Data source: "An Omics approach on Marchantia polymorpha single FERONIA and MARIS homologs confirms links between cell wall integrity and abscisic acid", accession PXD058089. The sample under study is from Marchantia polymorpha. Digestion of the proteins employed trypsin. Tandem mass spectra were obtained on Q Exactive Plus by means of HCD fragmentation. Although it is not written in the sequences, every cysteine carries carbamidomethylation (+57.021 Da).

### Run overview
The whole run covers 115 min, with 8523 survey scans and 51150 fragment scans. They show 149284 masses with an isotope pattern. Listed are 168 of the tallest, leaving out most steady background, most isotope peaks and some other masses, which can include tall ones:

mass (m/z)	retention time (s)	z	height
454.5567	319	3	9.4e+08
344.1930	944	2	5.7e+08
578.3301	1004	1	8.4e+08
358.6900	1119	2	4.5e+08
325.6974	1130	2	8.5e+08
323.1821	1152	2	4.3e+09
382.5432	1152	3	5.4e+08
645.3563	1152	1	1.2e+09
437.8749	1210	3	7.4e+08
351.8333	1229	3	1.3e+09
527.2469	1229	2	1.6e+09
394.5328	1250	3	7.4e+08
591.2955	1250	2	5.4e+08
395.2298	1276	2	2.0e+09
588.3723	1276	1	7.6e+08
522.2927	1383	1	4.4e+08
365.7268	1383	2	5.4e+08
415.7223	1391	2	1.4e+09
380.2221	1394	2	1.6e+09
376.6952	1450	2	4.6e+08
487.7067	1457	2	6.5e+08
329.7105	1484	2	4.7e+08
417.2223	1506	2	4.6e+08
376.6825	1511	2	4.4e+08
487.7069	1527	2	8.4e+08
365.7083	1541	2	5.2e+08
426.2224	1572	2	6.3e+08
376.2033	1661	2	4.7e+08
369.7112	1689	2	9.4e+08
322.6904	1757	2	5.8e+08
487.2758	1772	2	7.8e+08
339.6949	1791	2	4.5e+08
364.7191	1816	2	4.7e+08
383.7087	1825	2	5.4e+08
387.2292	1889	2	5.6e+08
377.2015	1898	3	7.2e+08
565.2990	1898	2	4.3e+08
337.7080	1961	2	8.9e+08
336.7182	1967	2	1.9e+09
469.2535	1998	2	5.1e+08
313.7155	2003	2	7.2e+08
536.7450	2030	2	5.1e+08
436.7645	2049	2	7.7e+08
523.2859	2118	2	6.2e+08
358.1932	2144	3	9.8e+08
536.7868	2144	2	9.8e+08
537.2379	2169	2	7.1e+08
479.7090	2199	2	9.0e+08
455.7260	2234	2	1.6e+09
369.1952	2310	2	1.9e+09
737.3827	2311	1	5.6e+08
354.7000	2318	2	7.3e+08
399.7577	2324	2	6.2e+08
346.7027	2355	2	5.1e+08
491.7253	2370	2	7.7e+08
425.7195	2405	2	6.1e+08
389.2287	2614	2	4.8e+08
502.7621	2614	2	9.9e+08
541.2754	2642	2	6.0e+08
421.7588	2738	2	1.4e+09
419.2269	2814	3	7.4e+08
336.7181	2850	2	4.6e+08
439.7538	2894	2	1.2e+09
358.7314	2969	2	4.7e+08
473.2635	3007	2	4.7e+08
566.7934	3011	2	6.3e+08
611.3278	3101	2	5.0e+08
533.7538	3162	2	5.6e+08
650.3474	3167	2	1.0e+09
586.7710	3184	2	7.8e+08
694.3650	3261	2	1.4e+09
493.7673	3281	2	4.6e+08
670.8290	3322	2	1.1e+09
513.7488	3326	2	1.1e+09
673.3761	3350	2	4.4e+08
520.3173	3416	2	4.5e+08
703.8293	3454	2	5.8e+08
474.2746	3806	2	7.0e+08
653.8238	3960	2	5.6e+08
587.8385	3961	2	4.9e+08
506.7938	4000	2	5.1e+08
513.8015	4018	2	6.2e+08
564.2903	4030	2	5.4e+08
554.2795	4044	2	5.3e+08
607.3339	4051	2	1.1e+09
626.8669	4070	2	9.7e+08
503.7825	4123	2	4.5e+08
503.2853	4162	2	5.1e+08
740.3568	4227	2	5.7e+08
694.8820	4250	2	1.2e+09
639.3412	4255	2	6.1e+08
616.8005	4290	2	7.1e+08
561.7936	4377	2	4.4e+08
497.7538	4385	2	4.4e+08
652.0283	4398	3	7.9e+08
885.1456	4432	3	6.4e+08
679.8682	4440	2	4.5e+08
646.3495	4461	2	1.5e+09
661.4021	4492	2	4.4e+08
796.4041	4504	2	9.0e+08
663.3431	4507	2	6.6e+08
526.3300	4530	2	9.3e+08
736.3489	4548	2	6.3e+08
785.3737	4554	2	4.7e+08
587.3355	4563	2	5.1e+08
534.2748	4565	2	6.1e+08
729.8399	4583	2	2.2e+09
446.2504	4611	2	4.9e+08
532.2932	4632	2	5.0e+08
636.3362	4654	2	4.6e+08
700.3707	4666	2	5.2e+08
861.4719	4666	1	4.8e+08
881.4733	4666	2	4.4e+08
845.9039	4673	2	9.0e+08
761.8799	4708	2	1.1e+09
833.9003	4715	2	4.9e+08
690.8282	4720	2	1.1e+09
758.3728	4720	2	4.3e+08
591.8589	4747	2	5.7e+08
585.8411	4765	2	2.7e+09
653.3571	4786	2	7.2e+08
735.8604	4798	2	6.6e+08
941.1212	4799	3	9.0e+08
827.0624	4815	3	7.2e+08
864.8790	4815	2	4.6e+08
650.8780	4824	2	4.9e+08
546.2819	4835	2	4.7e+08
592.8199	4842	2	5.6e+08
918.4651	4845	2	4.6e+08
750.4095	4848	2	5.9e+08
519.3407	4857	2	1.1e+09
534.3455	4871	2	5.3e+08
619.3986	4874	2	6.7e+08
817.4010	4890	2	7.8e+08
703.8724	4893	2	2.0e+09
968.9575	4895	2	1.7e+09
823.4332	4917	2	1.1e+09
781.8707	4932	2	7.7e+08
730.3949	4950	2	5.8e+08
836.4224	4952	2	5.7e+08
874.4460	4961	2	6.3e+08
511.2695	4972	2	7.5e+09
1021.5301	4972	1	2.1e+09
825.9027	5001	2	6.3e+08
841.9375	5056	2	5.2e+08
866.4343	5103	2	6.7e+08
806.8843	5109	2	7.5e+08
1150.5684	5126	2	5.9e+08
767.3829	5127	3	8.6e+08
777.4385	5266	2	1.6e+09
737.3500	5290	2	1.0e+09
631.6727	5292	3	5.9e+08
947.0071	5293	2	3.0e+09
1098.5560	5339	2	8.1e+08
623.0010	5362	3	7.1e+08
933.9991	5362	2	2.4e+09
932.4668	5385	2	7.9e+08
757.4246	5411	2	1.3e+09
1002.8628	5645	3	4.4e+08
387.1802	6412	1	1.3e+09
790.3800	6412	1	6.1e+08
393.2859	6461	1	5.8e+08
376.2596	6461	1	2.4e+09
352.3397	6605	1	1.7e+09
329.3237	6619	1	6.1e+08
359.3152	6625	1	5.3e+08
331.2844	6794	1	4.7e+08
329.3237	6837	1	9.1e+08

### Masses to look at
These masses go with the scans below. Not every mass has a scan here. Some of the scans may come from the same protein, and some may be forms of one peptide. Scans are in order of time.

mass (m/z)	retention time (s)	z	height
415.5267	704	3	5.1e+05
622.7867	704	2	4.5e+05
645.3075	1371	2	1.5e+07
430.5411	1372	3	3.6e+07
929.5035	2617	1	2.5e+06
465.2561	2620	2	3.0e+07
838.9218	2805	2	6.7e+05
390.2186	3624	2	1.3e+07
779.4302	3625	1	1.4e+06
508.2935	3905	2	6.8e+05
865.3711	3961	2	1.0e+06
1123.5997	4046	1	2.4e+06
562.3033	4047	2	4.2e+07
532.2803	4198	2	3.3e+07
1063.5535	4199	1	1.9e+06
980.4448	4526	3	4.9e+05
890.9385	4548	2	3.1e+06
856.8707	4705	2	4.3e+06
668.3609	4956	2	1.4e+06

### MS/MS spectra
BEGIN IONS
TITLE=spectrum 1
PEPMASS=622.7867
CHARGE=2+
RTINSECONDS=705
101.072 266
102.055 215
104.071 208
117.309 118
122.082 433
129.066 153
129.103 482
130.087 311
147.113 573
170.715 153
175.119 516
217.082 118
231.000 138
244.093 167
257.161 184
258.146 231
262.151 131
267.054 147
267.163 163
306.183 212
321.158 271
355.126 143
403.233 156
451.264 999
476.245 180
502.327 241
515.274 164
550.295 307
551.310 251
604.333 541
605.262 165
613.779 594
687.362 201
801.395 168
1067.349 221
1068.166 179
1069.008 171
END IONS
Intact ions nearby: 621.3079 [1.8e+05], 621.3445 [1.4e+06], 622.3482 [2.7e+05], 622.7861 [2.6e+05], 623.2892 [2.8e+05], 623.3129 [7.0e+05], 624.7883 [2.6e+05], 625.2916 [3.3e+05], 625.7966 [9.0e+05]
Top candidate: ENEANHFQQK
Est. probability: 0.95
From: OBERON-like protein (AXG93_4368s1250, A0A176VZN7)
Explained peaks:
* 613.779 = prec-H2O(2+)
* 147.113 = y1
* 129.103 = y1-H2O
* 130.087 = y1-NH3
* 550.295 = y4
* 101.072 = imm(Q)
* 258.146 = y2-NH3
* 102.055 = a1
* 687.362 = y5
* 257.161 = y2-H2O
* 801.395 = y6
* 244.093 = b2
* 403.233 = y3
* 355.126 = b3-H2O

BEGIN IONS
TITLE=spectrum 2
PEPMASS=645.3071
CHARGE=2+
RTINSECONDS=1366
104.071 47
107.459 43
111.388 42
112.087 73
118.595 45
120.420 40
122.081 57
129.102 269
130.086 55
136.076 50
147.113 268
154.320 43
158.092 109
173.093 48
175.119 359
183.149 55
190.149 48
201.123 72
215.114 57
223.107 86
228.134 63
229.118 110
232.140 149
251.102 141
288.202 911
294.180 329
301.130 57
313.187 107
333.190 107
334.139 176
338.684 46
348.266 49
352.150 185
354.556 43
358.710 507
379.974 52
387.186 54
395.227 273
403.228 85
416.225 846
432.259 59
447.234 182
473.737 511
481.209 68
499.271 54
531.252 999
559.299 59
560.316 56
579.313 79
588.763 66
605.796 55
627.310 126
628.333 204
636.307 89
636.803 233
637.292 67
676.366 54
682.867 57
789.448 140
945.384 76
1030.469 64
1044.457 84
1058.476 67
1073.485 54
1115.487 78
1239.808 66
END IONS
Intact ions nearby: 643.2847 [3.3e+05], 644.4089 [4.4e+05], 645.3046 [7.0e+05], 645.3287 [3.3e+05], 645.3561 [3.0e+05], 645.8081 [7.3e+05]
Top candidate: LDDDDRQSIGR
Est. probability: 0.99
From: NADP-dependent oxidoreductase domain-containing protein (AXG93_829s1090, A0A176W212)
Explained peaks:
* 531.252 = y9(2+)
* 416.225 = y7(2+)
* 473.737 = y8(2+)
* 358.710 = y6(2+)
* 175.119 = y1
* 636.803 = prec-NH3(2+)
* 232.140 = y2
* 229.118 = b2
* 158.092 = y1-NH3
* 636.307 = prec-H2O(2+)
* 1044.457 = y9-NH3
* 1115.487 = b10
* 945.384 = b8
* 112.087 = imm(R-NH3)
* 201.123 = a2
* 1058.476 = b9
* 588.763 = y10(2+)
* 432.259 = y4
* 215.114 = y2-NH3
* 560.316 = y5

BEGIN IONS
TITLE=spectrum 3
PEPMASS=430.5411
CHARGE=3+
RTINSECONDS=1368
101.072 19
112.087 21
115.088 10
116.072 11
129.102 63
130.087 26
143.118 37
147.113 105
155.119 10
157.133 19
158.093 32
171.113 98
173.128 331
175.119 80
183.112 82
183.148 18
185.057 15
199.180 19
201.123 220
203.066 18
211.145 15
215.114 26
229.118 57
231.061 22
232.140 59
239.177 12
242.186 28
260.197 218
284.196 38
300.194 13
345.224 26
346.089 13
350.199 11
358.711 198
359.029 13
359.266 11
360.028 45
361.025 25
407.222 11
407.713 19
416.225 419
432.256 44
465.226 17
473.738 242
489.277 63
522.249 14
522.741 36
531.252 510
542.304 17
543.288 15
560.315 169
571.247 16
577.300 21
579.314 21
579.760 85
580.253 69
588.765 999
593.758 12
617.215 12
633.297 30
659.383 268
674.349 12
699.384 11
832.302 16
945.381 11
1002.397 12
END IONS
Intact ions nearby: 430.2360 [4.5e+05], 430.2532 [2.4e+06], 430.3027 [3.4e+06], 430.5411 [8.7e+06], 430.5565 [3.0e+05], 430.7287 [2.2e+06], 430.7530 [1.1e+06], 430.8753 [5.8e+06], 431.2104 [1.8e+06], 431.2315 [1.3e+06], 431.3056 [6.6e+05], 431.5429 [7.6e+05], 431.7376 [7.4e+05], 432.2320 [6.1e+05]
The same neutral mass as scan 2, in a different charge state and at about the same time. Recurring here: that scan's y2, y4, y5, y6(2+), y7(2+), y8(2+), y9(2+) and y10(2+).
Top candidate: LDDDDRQSIGR
Est. probability: 0.99
From: NADP-dependent oxidoreductase domain-containing protein (AXG93_829s1090, A0A176W212)
Explained peaks:
* 588.765 = y10(2+)
* 531.252 = y9(2+)
* 416.225 = y7(2+)
* 473.738 = y8(2+)
* 201.123 = a2
* 358.711 = y6(2+)
* 560.315 = y5
* 171.113 = internal IG
* 579.760 = y10-H2O(2+)
* 175.119 = y1
* 580.253 = y10-NH3(2+)
* 232.140 = y2
* 229.118 = b2
* 432.256 = y4
* 143.118 = internal IG-CO
* 522.741 = y9-NH3(2+)
* 158.093 = y1-NH3
* 215.114 = y2-NH3
* 345.224 = y3
* 231.061 = internal DD
* 112.087 = imm(R-NH3)
* 407.713 = y7-NH3(2+)
* 101.072 = imm(Q)
* 203.066 = internal DD-CO
* 465.226 = y8-NH3(2+)
* 542.304 = y5-H2O
* 543.288 = y5-NH3
* 522.249 = y9-H2O(2+)
* 346.089 = internal DDD
* 699.384 = y6-NH3
* 350.199 = y6-NH3(2+)
* 945.381 = b8
* 407.222 = y7-H2O(2+)

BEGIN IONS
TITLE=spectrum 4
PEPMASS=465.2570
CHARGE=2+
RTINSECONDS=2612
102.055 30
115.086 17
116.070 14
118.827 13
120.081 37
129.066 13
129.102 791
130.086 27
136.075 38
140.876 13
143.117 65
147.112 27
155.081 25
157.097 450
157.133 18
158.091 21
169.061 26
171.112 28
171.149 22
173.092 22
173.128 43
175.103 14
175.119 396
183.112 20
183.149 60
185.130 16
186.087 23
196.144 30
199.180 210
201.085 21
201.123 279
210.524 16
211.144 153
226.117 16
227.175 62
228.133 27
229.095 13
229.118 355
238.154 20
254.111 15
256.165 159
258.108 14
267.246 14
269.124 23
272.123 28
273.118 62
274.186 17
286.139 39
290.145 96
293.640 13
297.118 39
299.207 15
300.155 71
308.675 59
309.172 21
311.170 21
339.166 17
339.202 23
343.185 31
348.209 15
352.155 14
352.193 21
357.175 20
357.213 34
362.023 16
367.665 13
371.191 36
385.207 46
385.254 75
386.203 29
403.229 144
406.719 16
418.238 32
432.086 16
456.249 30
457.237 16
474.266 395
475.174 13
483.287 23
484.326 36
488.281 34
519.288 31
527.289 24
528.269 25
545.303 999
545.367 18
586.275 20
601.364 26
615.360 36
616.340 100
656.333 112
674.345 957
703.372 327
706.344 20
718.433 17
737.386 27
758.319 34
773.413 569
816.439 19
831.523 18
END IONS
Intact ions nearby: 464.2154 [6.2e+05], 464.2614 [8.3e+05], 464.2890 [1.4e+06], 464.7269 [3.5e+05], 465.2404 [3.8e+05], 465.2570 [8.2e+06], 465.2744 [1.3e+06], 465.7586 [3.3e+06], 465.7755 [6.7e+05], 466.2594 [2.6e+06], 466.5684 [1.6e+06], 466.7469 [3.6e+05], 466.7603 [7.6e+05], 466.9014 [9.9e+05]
Top candidate: GVVEAAIDR
Est. probability: 0.99
From: NADP-dependent oxidoreductase domain-containing protein (AXG93_829s1090, A0A176W212)
Explained peaks:
* 545.303 = y5
* 674.345 = y6
* 129.102 = a2
* 773.413 = y7
* 157.097 = b2
* 175.119 = y1
* 474.266 = y4
* 229.118 = internal VE
* 201.123 = internal VE-CO
* 256.165 = b3
* 403.229 = y3
* 656.333 = y6-H2O
* 290.145 = y2
* 300.155 = internal VEA
* 273.118 = y2-NH3
* 385.207 = b4
* 371.191 = internal VEAA
* 357.213 = a4
* 102.055 = imm(E)
* 386.203 = y3-NH3
* 272.123 = internal EAA
* 737.386 = b8-H2O
* 173.092 = internal EA-CO
* 158.091 = y1-NH3
* 201.085 = internal EA
* 238.154 = b3-H2O
* 157.133 = internal AI-CO
* 457.237 = y4-NH3
* 185.130 = internal AI
* 254.111 = internal EAA-H2O

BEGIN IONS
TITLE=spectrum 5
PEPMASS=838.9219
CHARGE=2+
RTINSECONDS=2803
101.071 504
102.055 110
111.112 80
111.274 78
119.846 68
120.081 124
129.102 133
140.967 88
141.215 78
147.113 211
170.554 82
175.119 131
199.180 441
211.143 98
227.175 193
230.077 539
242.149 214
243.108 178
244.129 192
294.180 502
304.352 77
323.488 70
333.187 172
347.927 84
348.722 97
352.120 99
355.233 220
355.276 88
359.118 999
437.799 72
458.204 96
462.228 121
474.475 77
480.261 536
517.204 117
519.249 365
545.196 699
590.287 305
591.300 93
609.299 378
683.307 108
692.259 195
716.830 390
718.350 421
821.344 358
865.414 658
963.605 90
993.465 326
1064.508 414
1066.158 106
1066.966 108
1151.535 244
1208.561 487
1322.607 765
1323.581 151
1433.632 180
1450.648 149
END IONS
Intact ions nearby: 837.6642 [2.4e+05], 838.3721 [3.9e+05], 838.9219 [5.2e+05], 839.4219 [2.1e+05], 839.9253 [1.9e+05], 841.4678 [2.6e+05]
Top candidate: ILQNGSAQFQAGEGTR
Est. probability: 0.99
From: OBERON-like protein (AXG93_4368s1250, A0A176VZN7)
Explained peaks:
* 1322.607 = y13
* 865.414 = y8
* 101.071 = imm(Q)
* 1208.561 = y12
* 199.180 = a2
* 718.350 = y7
* 1064.508 = y10
* 716.830 = y14-H2O(2+)
* 519.249 = y5
* 993.465 = y9
* 590.287 = y6
* 1151.535 = y11
* 355.233 = b3
* 242.149 = internal LQ
* 227.175 = b2
* 1433.632 = y14-NH3
* 243.108 = internal QN
* 333.187 = y3
* 1450.648 = y14
* 175.119 = y1
* 120.081 = imm(F)
* 462.228 = y4
* 102.055 = imm(E)

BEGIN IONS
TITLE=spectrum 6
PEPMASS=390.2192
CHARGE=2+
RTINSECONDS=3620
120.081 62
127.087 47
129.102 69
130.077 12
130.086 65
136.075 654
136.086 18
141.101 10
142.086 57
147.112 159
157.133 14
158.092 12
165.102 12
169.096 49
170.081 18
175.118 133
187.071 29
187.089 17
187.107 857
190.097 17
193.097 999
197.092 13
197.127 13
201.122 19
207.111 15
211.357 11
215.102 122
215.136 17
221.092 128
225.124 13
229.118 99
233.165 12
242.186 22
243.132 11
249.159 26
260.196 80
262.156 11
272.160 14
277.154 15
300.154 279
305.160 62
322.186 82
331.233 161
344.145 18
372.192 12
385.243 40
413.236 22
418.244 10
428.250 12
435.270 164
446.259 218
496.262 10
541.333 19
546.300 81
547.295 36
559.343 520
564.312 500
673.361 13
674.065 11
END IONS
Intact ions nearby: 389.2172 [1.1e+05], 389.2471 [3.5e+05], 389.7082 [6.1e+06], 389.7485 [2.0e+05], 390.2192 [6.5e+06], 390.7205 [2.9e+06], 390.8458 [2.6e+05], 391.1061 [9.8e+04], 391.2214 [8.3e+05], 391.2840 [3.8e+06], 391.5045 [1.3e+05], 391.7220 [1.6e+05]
Top candidate: GYLDALK
Est. probability: 0.90
From: NADP-dependent oxidoreductase domain-containing protein (AXG93_829s1090, A0A176W212)
Explained peaks:
* 193.097 = a2
* 136.075 = imm(Y)
* 559.343 = y5
* 300.154 = internal LDA
* 446.259 = y4
* 331.233 = y3
* 147.112 = y1
* 221.092 = b2
* 229.118 = internal LD
* 260.196 = y2
* 129.102 = y1-H2O
* 130.086 = y1-NH3
* 187.071 = internal DA
* 249.159 = internal YL-CO
* 413.236 = internal LDAL
* 242.186 = y2-H2O
* 201.122 = internal LD-CO
* 541.333 = y5-H2O
* 277.154 = internal YL
* 428.250 = y4-H2O

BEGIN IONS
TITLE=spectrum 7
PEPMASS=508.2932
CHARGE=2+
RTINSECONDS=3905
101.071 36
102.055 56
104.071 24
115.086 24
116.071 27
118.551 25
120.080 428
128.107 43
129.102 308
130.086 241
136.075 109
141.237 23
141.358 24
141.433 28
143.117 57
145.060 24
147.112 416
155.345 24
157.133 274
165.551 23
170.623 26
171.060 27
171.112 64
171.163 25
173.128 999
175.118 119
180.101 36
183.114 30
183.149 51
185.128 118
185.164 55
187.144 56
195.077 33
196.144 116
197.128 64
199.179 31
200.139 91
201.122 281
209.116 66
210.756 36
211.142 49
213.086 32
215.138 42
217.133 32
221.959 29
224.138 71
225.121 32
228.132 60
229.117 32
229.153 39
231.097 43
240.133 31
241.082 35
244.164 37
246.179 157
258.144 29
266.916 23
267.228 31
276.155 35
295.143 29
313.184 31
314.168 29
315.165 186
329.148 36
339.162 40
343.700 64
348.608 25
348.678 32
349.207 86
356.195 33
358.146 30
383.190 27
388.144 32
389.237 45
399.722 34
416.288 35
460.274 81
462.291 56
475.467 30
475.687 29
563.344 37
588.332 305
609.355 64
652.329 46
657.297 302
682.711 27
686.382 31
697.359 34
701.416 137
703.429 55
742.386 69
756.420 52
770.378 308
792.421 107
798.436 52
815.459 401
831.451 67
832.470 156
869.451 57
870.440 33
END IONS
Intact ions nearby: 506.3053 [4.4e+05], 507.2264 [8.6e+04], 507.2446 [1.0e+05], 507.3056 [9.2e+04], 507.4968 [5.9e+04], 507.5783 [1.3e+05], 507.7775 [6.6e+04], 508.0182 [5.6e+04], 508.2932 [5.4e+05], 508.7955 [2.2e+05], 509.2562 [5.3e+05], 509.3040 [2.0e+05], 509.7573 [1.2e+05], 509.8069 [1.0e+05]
Top candidate: SINLGAALEK
Est. probability: 0.99
From: Uncharacterized protein (AXG93_1193s1170, A0A176WKZ1)
Explained peaks:
* 173.128 = a2
* 147.112 = y1
* 815.459 = y8
* 129.102 = y1-H2O
* 588.332 = y6
* 201.122 = b2
* 130.086 = y1-NH3
* 315.165 = b3
* 701.416 = y7
* 460.274 = y4
* 102.055 = imm(E)
* 798.436 = y8-NH3
* 389.237 = y3
* 276.155 = y2
* 399.722 = y8-NH3(2+)
* 313.184 = internal LGAA
* 183.114 = b2-H2O
* 314.168 = internal ALE
* 258.144 = y2-H2O
Probable co-eluting peptide: EEFFITTK, 2+, precursor 507.76. Ions: y3 349.207, y4 462.291, y5 609.355, y6 756.420

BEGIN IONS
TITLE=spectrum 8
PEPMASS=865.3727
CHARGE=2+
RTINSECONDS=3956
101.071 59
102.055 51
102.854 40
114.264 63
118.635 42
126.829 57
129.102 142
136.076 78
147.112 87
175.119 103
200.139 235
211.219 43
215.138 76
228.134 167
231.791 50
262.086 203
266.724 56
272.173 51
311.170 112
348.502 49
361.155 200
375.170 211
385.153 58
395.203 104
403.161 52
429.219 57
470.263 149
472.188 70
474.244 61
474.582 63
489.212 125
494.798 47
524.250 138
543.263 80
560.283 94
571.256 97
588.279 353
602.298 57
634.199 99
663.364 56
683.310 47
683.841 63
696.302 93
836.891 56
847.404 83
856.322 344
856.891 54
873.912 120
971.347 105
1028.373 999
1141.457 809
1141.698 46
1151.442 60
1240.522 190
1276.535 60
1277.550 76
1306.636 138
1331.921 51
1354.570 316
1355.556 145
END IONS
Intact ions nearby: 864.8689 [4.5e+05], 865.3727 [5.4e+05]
Top candidate: NLM[Oxidation]NVIGDCGDEYRG at M+1
Est. probability: 0.99
From: NADP-dependent oxidoreductase domain-containing protein (AXG93_829s1090, A0A176W212)
Explained peaks:
* 1028.373 = y9
* 1141.457 = y10
* 588.279 = b5
* 856.322 = y7
* 1354.570 = y12
* 200.139 = a2
* 375.170 = b3
* 262.086 = internal M[Oxidation]N
* 361.155 = internal M[Oxidation]NV
* 1240.522 = y11
* 228.134 = b2
* 524.250 = y4
* 489.212 = b4
* 311.170 = b3-CH4SO
* 971.347 = y8
* 395.203 = y3
* 571.256 = b5-NH3
* 560.283 = a5
* 696.302 = y6
* 136.076 = imm(Y)
* 472.188 = b4-NH3
* 102.055 = imm(E)

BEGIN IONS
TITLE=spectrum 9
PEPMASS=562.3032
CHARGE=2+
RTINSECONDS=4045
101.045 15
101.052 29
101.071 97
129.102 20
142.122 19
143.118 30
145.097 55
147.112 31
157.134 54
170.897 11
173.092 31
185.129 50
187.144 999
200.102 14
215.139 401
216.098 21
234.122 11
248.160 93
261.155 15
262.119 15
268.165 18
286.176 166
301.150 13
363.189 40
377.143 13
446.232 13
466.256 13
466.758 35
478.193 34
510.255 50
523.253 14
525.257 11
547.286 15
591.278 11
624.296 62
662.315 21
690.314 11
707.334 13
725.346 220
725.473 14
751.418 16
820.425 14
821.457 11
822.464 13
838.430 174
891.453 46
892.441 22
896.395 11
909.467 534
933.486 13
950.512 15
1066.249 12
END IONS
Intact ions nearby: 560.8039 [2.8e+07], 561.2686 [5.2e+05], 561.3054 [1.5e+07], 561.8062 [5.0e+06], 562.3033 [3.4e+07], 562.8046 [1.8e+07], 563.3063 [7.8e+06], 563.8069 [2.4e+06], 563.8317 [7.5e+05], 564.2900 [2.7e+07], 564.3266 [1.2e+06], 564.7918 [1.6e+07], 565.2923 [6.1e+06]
Top candidate: TLALTNFDTK
Est. probability: 0.99
From: NADP-dependent oxidoreductase domain-containing protein (AXG93_829s1090, A0A176W212)
Explained peaks:
* 187.144 = a2
* 909.467 = y8
* 215.139 = b2
* 725.346 = y6
* 838.430 = y7
* 286.176 = b3
* 248.160 = y2
* 624.296 = y5
* 157.134 = internal LA-CO
* 185.129 = internal LA
* 510.255 = y4
* 891.453 = y8-H2O
* 363.189 = y3
* 478.193 = internal TNFD
* 147.112 = y1
* 892.441 = y8-NH3
* 216.098 = internal TN
* 129.102 = y1-H2O
* 268.165 = b3-H2O
* 262.119 = internal NF
* 820.425 = y7-H2O
* 446.232 = y8-H2O(2+)
* 377.143 = internal NFD
* 707.334 = y6-H2O
* 234.122 = internal NF-CO

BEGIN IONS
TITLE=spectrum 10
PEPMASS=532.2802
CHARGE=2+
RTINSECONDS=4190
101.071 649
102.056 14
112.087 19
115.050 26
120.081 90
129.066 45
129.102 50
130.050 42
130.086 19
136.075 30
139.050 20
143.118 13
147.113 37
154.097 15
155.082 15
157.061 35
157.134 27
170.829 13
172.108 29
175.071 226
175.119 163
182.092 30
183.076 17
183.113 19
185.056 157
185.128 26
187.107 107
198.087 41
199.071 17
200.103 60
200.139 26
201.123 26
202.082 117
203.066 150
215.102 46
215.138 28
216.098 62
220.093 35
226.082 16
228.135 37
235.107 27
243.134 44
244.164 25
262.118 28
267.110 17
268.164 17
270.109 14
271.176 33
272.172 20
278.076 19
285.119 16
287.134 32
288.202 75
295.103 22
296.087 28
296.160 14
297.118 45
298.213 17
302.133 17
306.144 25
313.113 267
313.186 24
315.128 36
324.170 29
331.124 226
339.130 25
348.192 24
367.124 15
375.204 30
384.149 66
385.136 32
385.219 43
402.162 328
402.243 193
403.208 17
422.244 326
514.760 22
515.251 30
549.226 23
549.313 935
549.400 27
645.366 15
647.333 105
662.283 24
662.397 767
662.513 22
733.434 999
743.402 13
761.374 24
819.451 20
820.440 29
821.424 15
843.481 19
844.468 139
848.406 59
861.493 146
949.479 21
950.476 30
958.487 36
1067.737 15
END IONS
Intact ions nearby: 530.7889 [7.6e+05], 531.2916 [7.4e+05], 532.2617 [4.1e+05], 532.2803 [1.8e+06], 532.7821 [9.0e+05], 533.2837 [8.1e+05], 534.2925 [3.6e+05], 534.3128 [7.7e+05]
Top candidate: DSQAIFNIR
Est. probability: 0.99
From: NADP-dependent oxidoreductase domain-containing protein (AXG93_829s1090, A0A176W212)
Explained peaks:
* 733.434 = y6
* 549.313 = y4
* 662.397 = y5
* 101.071 = imm(Q)
* 402.162 = b4
* 313.113 = b3-H2O
* 331.124 = b3
* 175.071 = a2
* 402.243 = y3
* 175.119 = y1
* 185.056 = b2-H2O
* 203.066 = b2
* 861.493 = y7
* 844.468 = y7-NH3
* 120.081 = imm(F)
* 288.202 = y2
* 384.149 = b4-H2O
* 216.098 = internal SQ
* 200.103 = internal QA
* 385.219 = y3-NH3
* 198.087 = internal SQ-H2O
* 228.135 = internal NI
* 271.176 = y2-NH3
* 385.136 = b4-NH3
* 287.134 = internal SQA
* 515.251 = b5
* 375.204 = internal IFN
* 172.108 = internal QA-CO
* 262.118 = internal FN
* 157.134 = internal AI-CO
* 200.139 = internal NI-CO
* 185.128 = internal AI
* 313.186 = internal QAI
* 112.087 = imm(R-NH3)
* 645.366 = y5-NH3
Probable co-eluting peptide: DVSNPFMPR, 2+, precursor 531.76. Ions: b2 215.102, y2 272.172, b3 302.133, y5 647.333, y6 761.374, y7 848.406

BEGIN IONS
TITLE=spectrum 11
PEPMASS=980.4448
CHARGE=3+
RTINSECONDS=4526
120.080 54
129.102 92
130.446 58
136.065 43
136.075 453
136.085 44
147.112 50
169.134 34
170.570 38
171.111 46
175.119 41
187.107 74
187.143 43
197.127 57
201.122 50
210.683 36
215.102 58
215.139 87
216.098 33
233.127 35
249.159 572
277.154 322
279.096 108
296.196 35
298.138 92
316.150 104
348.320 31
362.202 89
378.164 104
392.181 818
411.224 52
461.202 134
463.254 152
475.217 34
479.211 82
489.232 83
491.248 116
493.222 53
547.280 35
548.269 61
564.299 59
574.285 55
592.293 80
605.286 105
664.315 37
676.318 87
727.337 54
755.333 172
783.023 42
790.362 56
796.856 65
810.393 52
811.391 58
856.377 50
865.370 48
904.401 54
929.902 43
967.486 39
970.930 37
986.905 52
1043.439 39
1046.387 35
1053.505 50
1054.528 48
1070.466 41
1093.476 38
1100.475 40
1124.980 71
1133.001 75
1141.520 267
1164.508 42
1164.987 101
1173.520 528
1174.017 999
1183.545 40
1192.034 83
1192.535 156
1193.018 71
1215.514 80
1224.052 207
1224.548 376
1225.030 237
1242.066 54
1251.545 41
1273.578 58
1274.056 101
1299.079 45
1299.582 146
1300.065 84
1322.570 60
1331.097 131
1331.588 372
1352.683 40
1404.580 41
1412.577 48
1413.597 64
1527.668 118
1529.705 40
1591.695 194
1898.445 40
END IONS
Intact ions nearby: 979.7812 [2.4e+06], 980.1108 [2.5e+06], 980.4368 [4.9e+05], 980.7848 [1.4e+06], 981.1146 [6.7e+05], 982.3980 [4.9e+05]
Top candidate: IYDVTPYLDEHPGGESM[Oxidation]LNNAGGENTK at M+2
Est. probability: 0.99
From: Cytochrome b5 heme-binding domain-containing protein (MARPO_0176s0003, A0A2R6W2E1)
Explained peaks:
* 1174.017 = y22(2+) 13C
* 392.181 = b3
* 249.159 = a2
* 1173.520 = y22(2+)
* 136.075 = imm(Y)
* 1224.548 = b23(2+) 13C
* 1331.588 = y25(2+) 13C
* 277.154 = b2
* 1141.520 = y22-CH4SO(2+)
* 1224.052 = b23(2+)
* 1591.695 = y16
* 755.333 = internal PYLDEH
* 463.254 = a4
* 1299.582 = y25-CH4SO(2+) 13C
* 1331.097 = y25(2+)
* 491.248 = b4
* 279.096 = internal YD
* 605.286 = y6
* 316.150 = internal DVT
* 378.164 = internal YDV
* 1164.987 = y22-NH3(2+)
* 298.138 = internal DVT-H2O
* 129.102 = y1-H2O
* 362.202 = y3
* 676.318 = y7
* 489.232 = internal PYLD
* 479.211 = internal YDVT
* 1215.514 = b23-NH3(2+)
* 592.293 = b5
* 187.107 = internal DV-CO
* 1124.980 = y21(2+)
* 548.269 = y5
* 1322.570 = y25-NH3(2+)
* 564.299 = a5
* 215.102 = internal DV
* 1273.578 = y24(2+)
* 790.362 = y8
* 574.285 = b5-H2O
* 904.401 = y9
* 986.905 = y19(2+)
* 856.377 = y17-NH3(2+)
* 147.112 = y1
* 201.122 = internal VT
* 1299.079 = y25-CH4SO(2+)
* 1164.508 = y11
* 1251.545 = y12
* 216.098 = internal NT

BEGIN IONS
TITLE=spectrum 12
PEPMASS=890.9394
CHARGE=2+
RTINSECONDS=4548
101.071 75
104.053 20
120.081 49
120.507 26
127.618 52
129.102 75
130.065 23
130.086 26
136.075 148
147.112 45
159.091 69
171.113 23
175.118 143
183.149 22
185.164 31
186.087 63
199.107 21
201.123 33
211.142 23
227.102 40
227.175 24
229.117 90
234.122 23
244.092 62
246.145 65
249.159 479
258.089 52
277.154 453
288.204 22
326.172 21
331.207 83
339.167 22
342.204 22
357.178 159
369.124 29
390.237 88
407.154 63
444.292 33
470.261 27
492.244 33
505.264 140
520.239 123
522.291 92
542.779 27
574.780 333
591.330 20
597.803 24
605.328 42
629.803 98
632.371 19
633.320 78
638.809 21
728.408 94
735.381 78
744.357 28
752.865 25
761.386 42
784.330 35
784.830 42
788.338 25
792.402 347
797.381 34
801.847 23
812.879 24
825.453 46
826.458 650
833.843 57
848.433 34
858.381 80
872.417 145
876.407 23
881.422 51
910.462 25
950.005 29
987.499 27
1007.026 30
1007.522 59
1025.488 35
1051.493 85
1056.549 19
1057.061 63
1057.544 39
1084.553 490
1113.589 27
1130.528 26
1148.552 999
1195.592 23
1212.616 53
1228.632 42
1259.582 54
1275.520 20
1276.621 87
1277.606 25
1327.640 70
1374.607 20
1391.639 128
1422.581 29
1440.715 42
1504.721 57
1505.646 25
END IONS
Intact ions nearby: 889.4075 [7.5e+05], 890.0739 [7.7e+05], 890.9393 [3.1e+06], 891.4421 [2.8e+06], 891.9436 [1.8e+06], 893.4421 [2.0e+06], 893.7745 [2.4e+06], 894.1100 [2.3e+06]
Top candidate: YILDQPCVGGSM[Oxidation]IGVR
Est. probability: 0.99
From: NADP-dependent oxidoreductase domain-containing protein (AXG93_829s1090, A0A176W212)
Explained peaks:
* 1148.552 = y11
* 1084.553 = y11-CH4SO
* 249.159 = a2
* 277.154 = b2
* 792.402 = y8
* 574.780 = y11(2+)
* 357.178 = internal LDQ
* 136.075 = imm(Y)
* 175.118 = y1
* 505.264 = b4
* 1391.639 = y13
* 629.803 = y12-H2O(2+)
* 728.408 = y8-CH4SO
* 229.117 = internal LD
* 390.237 = b3
* 1276.621 = y12
* 1051.493 = y10
* 331.207 = y3
* 633.320 = b5
* 735.381 = y7
* 101.071 = imm(Q)
* 1327.640 = y13-CH4SO
* 244.092 = internal DQ
* 1504.721 = y14
* 1259.582 = y12-NH3
* 1212.616 = y12-CH4SO
* 258.089 = internal PC
* 1440.715 = y14-CH4SO
* 605.328 = a5
* 444.292 = y4
* 201.123 = internal LD-CO
* 744.357 = y14-NH3(2+)
* 987.499 = y10-CH4SO
* 470.261 = internal ILDQ
* 542.779 = y11-CH4SO(2+)
* 752.865 = y14(2+)
* 227.175 = internal IL
* 171.113 = internal IG
* 342.204 = internal ILD
* 638.809 = y12(2+)
* 591.330 = y5
* 1374.607 = y13-NH3
* 104.053 = imm(M)

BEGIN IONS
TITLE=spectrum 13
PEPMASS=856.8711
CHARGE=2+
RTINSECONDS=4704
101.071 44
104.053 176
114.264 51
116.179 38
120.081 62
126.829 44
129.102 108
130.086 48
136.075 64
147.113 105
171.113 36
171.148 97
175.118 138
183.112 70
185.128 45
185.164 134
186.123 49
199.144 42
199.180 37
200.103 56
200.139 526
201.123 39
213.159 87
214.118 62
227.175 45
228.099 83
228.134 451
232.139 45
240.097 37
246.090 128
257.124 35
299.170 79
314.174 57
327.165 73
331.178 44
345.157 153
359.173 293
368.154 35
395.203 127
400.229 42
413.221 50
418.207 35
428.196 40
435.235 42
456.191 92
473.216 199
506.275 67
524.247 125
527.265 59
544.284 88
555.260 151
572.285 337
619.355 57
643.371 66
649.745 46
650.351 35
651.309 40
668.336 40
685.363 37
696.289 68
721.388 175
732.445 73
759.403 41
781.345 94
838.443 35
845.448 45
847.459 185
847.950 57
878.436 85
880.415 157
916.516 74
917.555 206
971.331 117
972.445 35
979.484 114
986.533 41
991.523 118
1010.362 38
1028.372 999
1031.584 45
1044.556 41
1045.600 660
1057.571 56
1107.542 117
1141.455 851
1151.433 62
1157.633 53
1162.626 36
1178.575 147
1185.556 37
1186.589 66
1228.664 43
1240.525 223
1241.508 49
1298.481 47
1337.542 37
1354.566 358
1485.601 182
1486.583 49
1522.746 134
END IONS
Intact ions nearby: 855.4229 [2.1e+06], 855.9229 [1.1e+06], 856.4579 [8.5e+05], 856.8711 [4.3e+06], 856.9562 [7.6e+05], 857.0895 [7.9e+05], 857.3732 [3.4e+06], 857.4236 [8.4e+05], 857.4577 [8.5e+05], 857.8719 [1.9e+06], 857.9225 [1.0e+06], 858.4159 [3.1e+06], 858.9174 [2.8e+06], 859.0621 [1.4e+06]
Top candidate: NLMNVIGDCGDEYRG
Est. probability: 0.99
From: NADP-dependent oxidoreductase domain-containing protein (AXG93_829s1090, A0A176W212)
Explained peaks:
* 1028.372 = y9
* 1141.455 = y10
* 200.139 = a2
* 228.134 = b2
* 1354.566 = y12
* 572.285 = b5
* 359.173 = b3
* 1240.525 = y11
* 473.216 = b4
* 1485.601 = y13
* 104.053 = imm(M)
* 345.157 = internal MNV
* 555.260 = b5-NH3
* 185.164 = internal VI-CO
* 246.090 = internal MN
* 395.203 = y3
* 524.247 = y4
* 456.191 = b4-NH3
* 213.159 = internal VI
* 696.289 = y6
* 136.075 = imm(Y)
* 214.118 = internal NV
* 186.123 = internal NV-CO
* 232.139 = y2
* 331.178 = a3
* 668.336 = b6-NH3
* 1010.362 = y9-H2O
* 1337.542 = y12-NH3
* 685.363 = b6
* 171.113 = internal IG

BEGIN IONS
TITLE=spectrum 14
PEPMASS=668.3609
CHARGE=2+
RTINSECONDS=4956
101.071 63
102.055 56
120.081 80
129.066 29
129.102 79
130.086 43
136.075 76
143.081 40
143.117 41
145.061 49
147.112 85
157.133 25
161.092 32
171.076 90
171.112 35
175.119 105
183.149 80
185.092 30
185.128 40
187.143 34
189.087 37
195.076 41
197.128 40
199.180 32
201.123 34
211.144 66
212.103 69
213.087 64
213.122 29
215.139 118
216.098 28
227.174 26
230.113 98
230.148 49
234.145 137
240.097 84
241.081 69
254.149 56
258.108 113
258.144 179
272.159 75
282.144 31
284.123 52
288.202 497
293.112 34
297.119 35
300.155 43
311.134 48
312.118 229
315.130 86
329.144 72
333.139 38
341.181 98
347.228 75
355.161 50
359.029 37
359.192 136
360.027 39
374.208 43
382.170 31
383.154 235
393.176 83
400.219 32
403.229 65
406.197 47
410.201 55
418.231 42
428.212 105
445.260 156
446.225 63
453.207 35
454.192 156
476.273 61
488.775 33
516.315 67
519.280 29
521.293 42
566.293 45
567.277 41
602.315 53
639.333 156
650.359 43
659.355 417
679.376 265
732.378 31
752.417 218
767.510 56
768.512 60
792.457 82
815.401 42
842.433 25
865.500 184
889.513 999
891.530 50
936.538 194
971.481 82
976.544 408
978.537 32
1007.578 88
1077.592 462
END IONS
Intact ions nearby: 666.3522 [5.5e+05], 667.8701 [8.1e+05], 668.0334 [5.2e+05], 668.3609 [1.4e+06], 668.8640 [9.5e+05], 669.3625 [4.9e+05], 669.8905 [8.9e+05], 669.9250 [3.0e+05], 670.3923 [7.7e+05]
Top candidate: QEAAALLYELSK
Est. probability: 0.99
From: RING-type E3 ubiquitin transferase (AXG93_4876s1120, A0A176WDT8)
Explained peaks:
* 659.355 = prec-H2O(2+)
* 679.376 = b7-H2O
* 383.154 = b4-NH3
* 312.118 = b3-NH3
* 752.417 = y6
* 936.538 = y8
* 865.500 = y7
* 454.192 = b5-NH3
* 639.333 = y5
* 234.145 = y2
* 258.108 = b2
* 230.113 = a2
* 1007.578 = y9
* 147.112 = y1
* 240.097 = b2-H2O
* 971.481 = b9-H2O
* 129.102 = y1-H2O
* 136.075 = imm(Y)
* 347.228 = y3
* 329.144 = b3
* 241.081 = b2-NH3
* 101.071 = a1
* 476.273 = y4
* 102.055 = imm(E)
* 311.134 = b3-H2O
* 406.197 = internal LYE
* 566.293 = b6-H2O
* 130.086 = y1-NH3
* 567.277 = b6-NH3
* 453.207 = b5-H2O
* 382.170 = b4-H2O
* 519.280 = internal LLYE
* 842.433 = b8-H2O

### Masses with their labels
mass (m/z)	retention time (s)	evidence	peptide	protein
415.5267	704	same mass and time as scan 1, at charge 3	ENEANHFQQK	OBERON-like protein (A0A176VZN7)
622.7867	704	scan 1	ENEANHFQQK	OBERON-like protein (A0A176VZN7)
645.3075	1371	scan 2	LDDDDRQSIGR	NADP-dependent oxidoreductase domain-containing protein (A0A176W212)
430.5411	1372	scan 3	LDDDDRQSIGR	NADP-dependent oxidoreductase domain-containing protein (A0A176W212)
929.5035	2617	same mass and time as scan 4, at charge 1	GVVEAAIDR	NADP-dependent oxidoreductase domain-containing protein (A0A176W212)
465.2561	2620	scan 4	GVVEAAIDR	NADP-dependent oxidoreductase domain-containing protein (A0A176W212)
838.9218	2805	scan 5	ILQNGSAQFQAGEGTR	OBERON-like protein (A0A176VZN7)
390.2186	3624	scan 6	GYLDALK	NADP-dependent oxidoreductase domain-containing protein (A0A176W212)
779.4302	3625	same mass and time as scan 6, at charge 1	GYLDALK	NADP-dependent oxidoreductase domain-containing protein (A0A176W212)
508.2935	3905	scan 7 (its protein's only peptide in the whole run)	SINLGAALEK	Uncharacterized protein (A0A176WKZ1) (rests on one peptide)
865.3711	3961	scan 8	NLM[Oxidation]NVIGDCGDEYRG at M+1	NADP-dependent oxidoreductase domain-containing protein (A0A176W212)
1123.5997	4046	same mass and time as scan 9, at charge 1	TLALTNFDTK	NADP-dependent oxidoreductase domain-containing protein (A0A176W212)
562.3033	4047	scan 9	TLALTNFDTK	NADP-dependent oxidoreductase domain-containing protein (A0A176W212)
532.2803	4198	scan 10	DSQAIFNIR	NADP-dependent oxidoreductase domain-containing protein (A0A176W212)
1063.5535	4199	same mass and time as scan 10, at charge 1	DSQAIFNIR	NADP-dependent oxidoreductase domain-containing protein (A0A176W212)
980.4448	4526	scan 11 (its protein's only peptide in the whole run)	IYDVTPYLDEHPGGESM[Oxidation]LNNAGGENTK at M+2	Cytochrome b5 heme-binding domain-containing protein (A0A2R6W2E1) (rests on one peptide)
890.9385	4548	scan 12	YILDQPCVGGSM[Oxidation]IGVR	NADP-dependent oxidoreductase domain-containing protein (A0A176W212)
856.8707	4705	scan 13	NLMNVIGDCGDEYRG	NADP-dependent oxidoreductase domain-containing protein (A0A176W212)
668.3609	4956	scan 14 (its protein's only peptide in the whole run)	QEAAALLYELSK	RING-type E3 ubiquitin transferase (A0A176WDT8) (rests on one peptide)

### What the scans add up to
- Scans 1 and 5: 2 peptides of OBERON-like protein (AXG93_4368s1250, A0A176VZN7). These scans cover residues 414-429 and 935-944 of its 1029 residues.
- Scans 2, 3, 4, 6, 8, 9, 10, 12 and 13: 7 peptides of NADP-dependent oxidoreductase domain-containing protein (AXG93_829s1090, A0A176W212). These scans cover residues 157-165, 189-195, 208-217, 333-348, 357-376 and 383-397 of its 397 residues.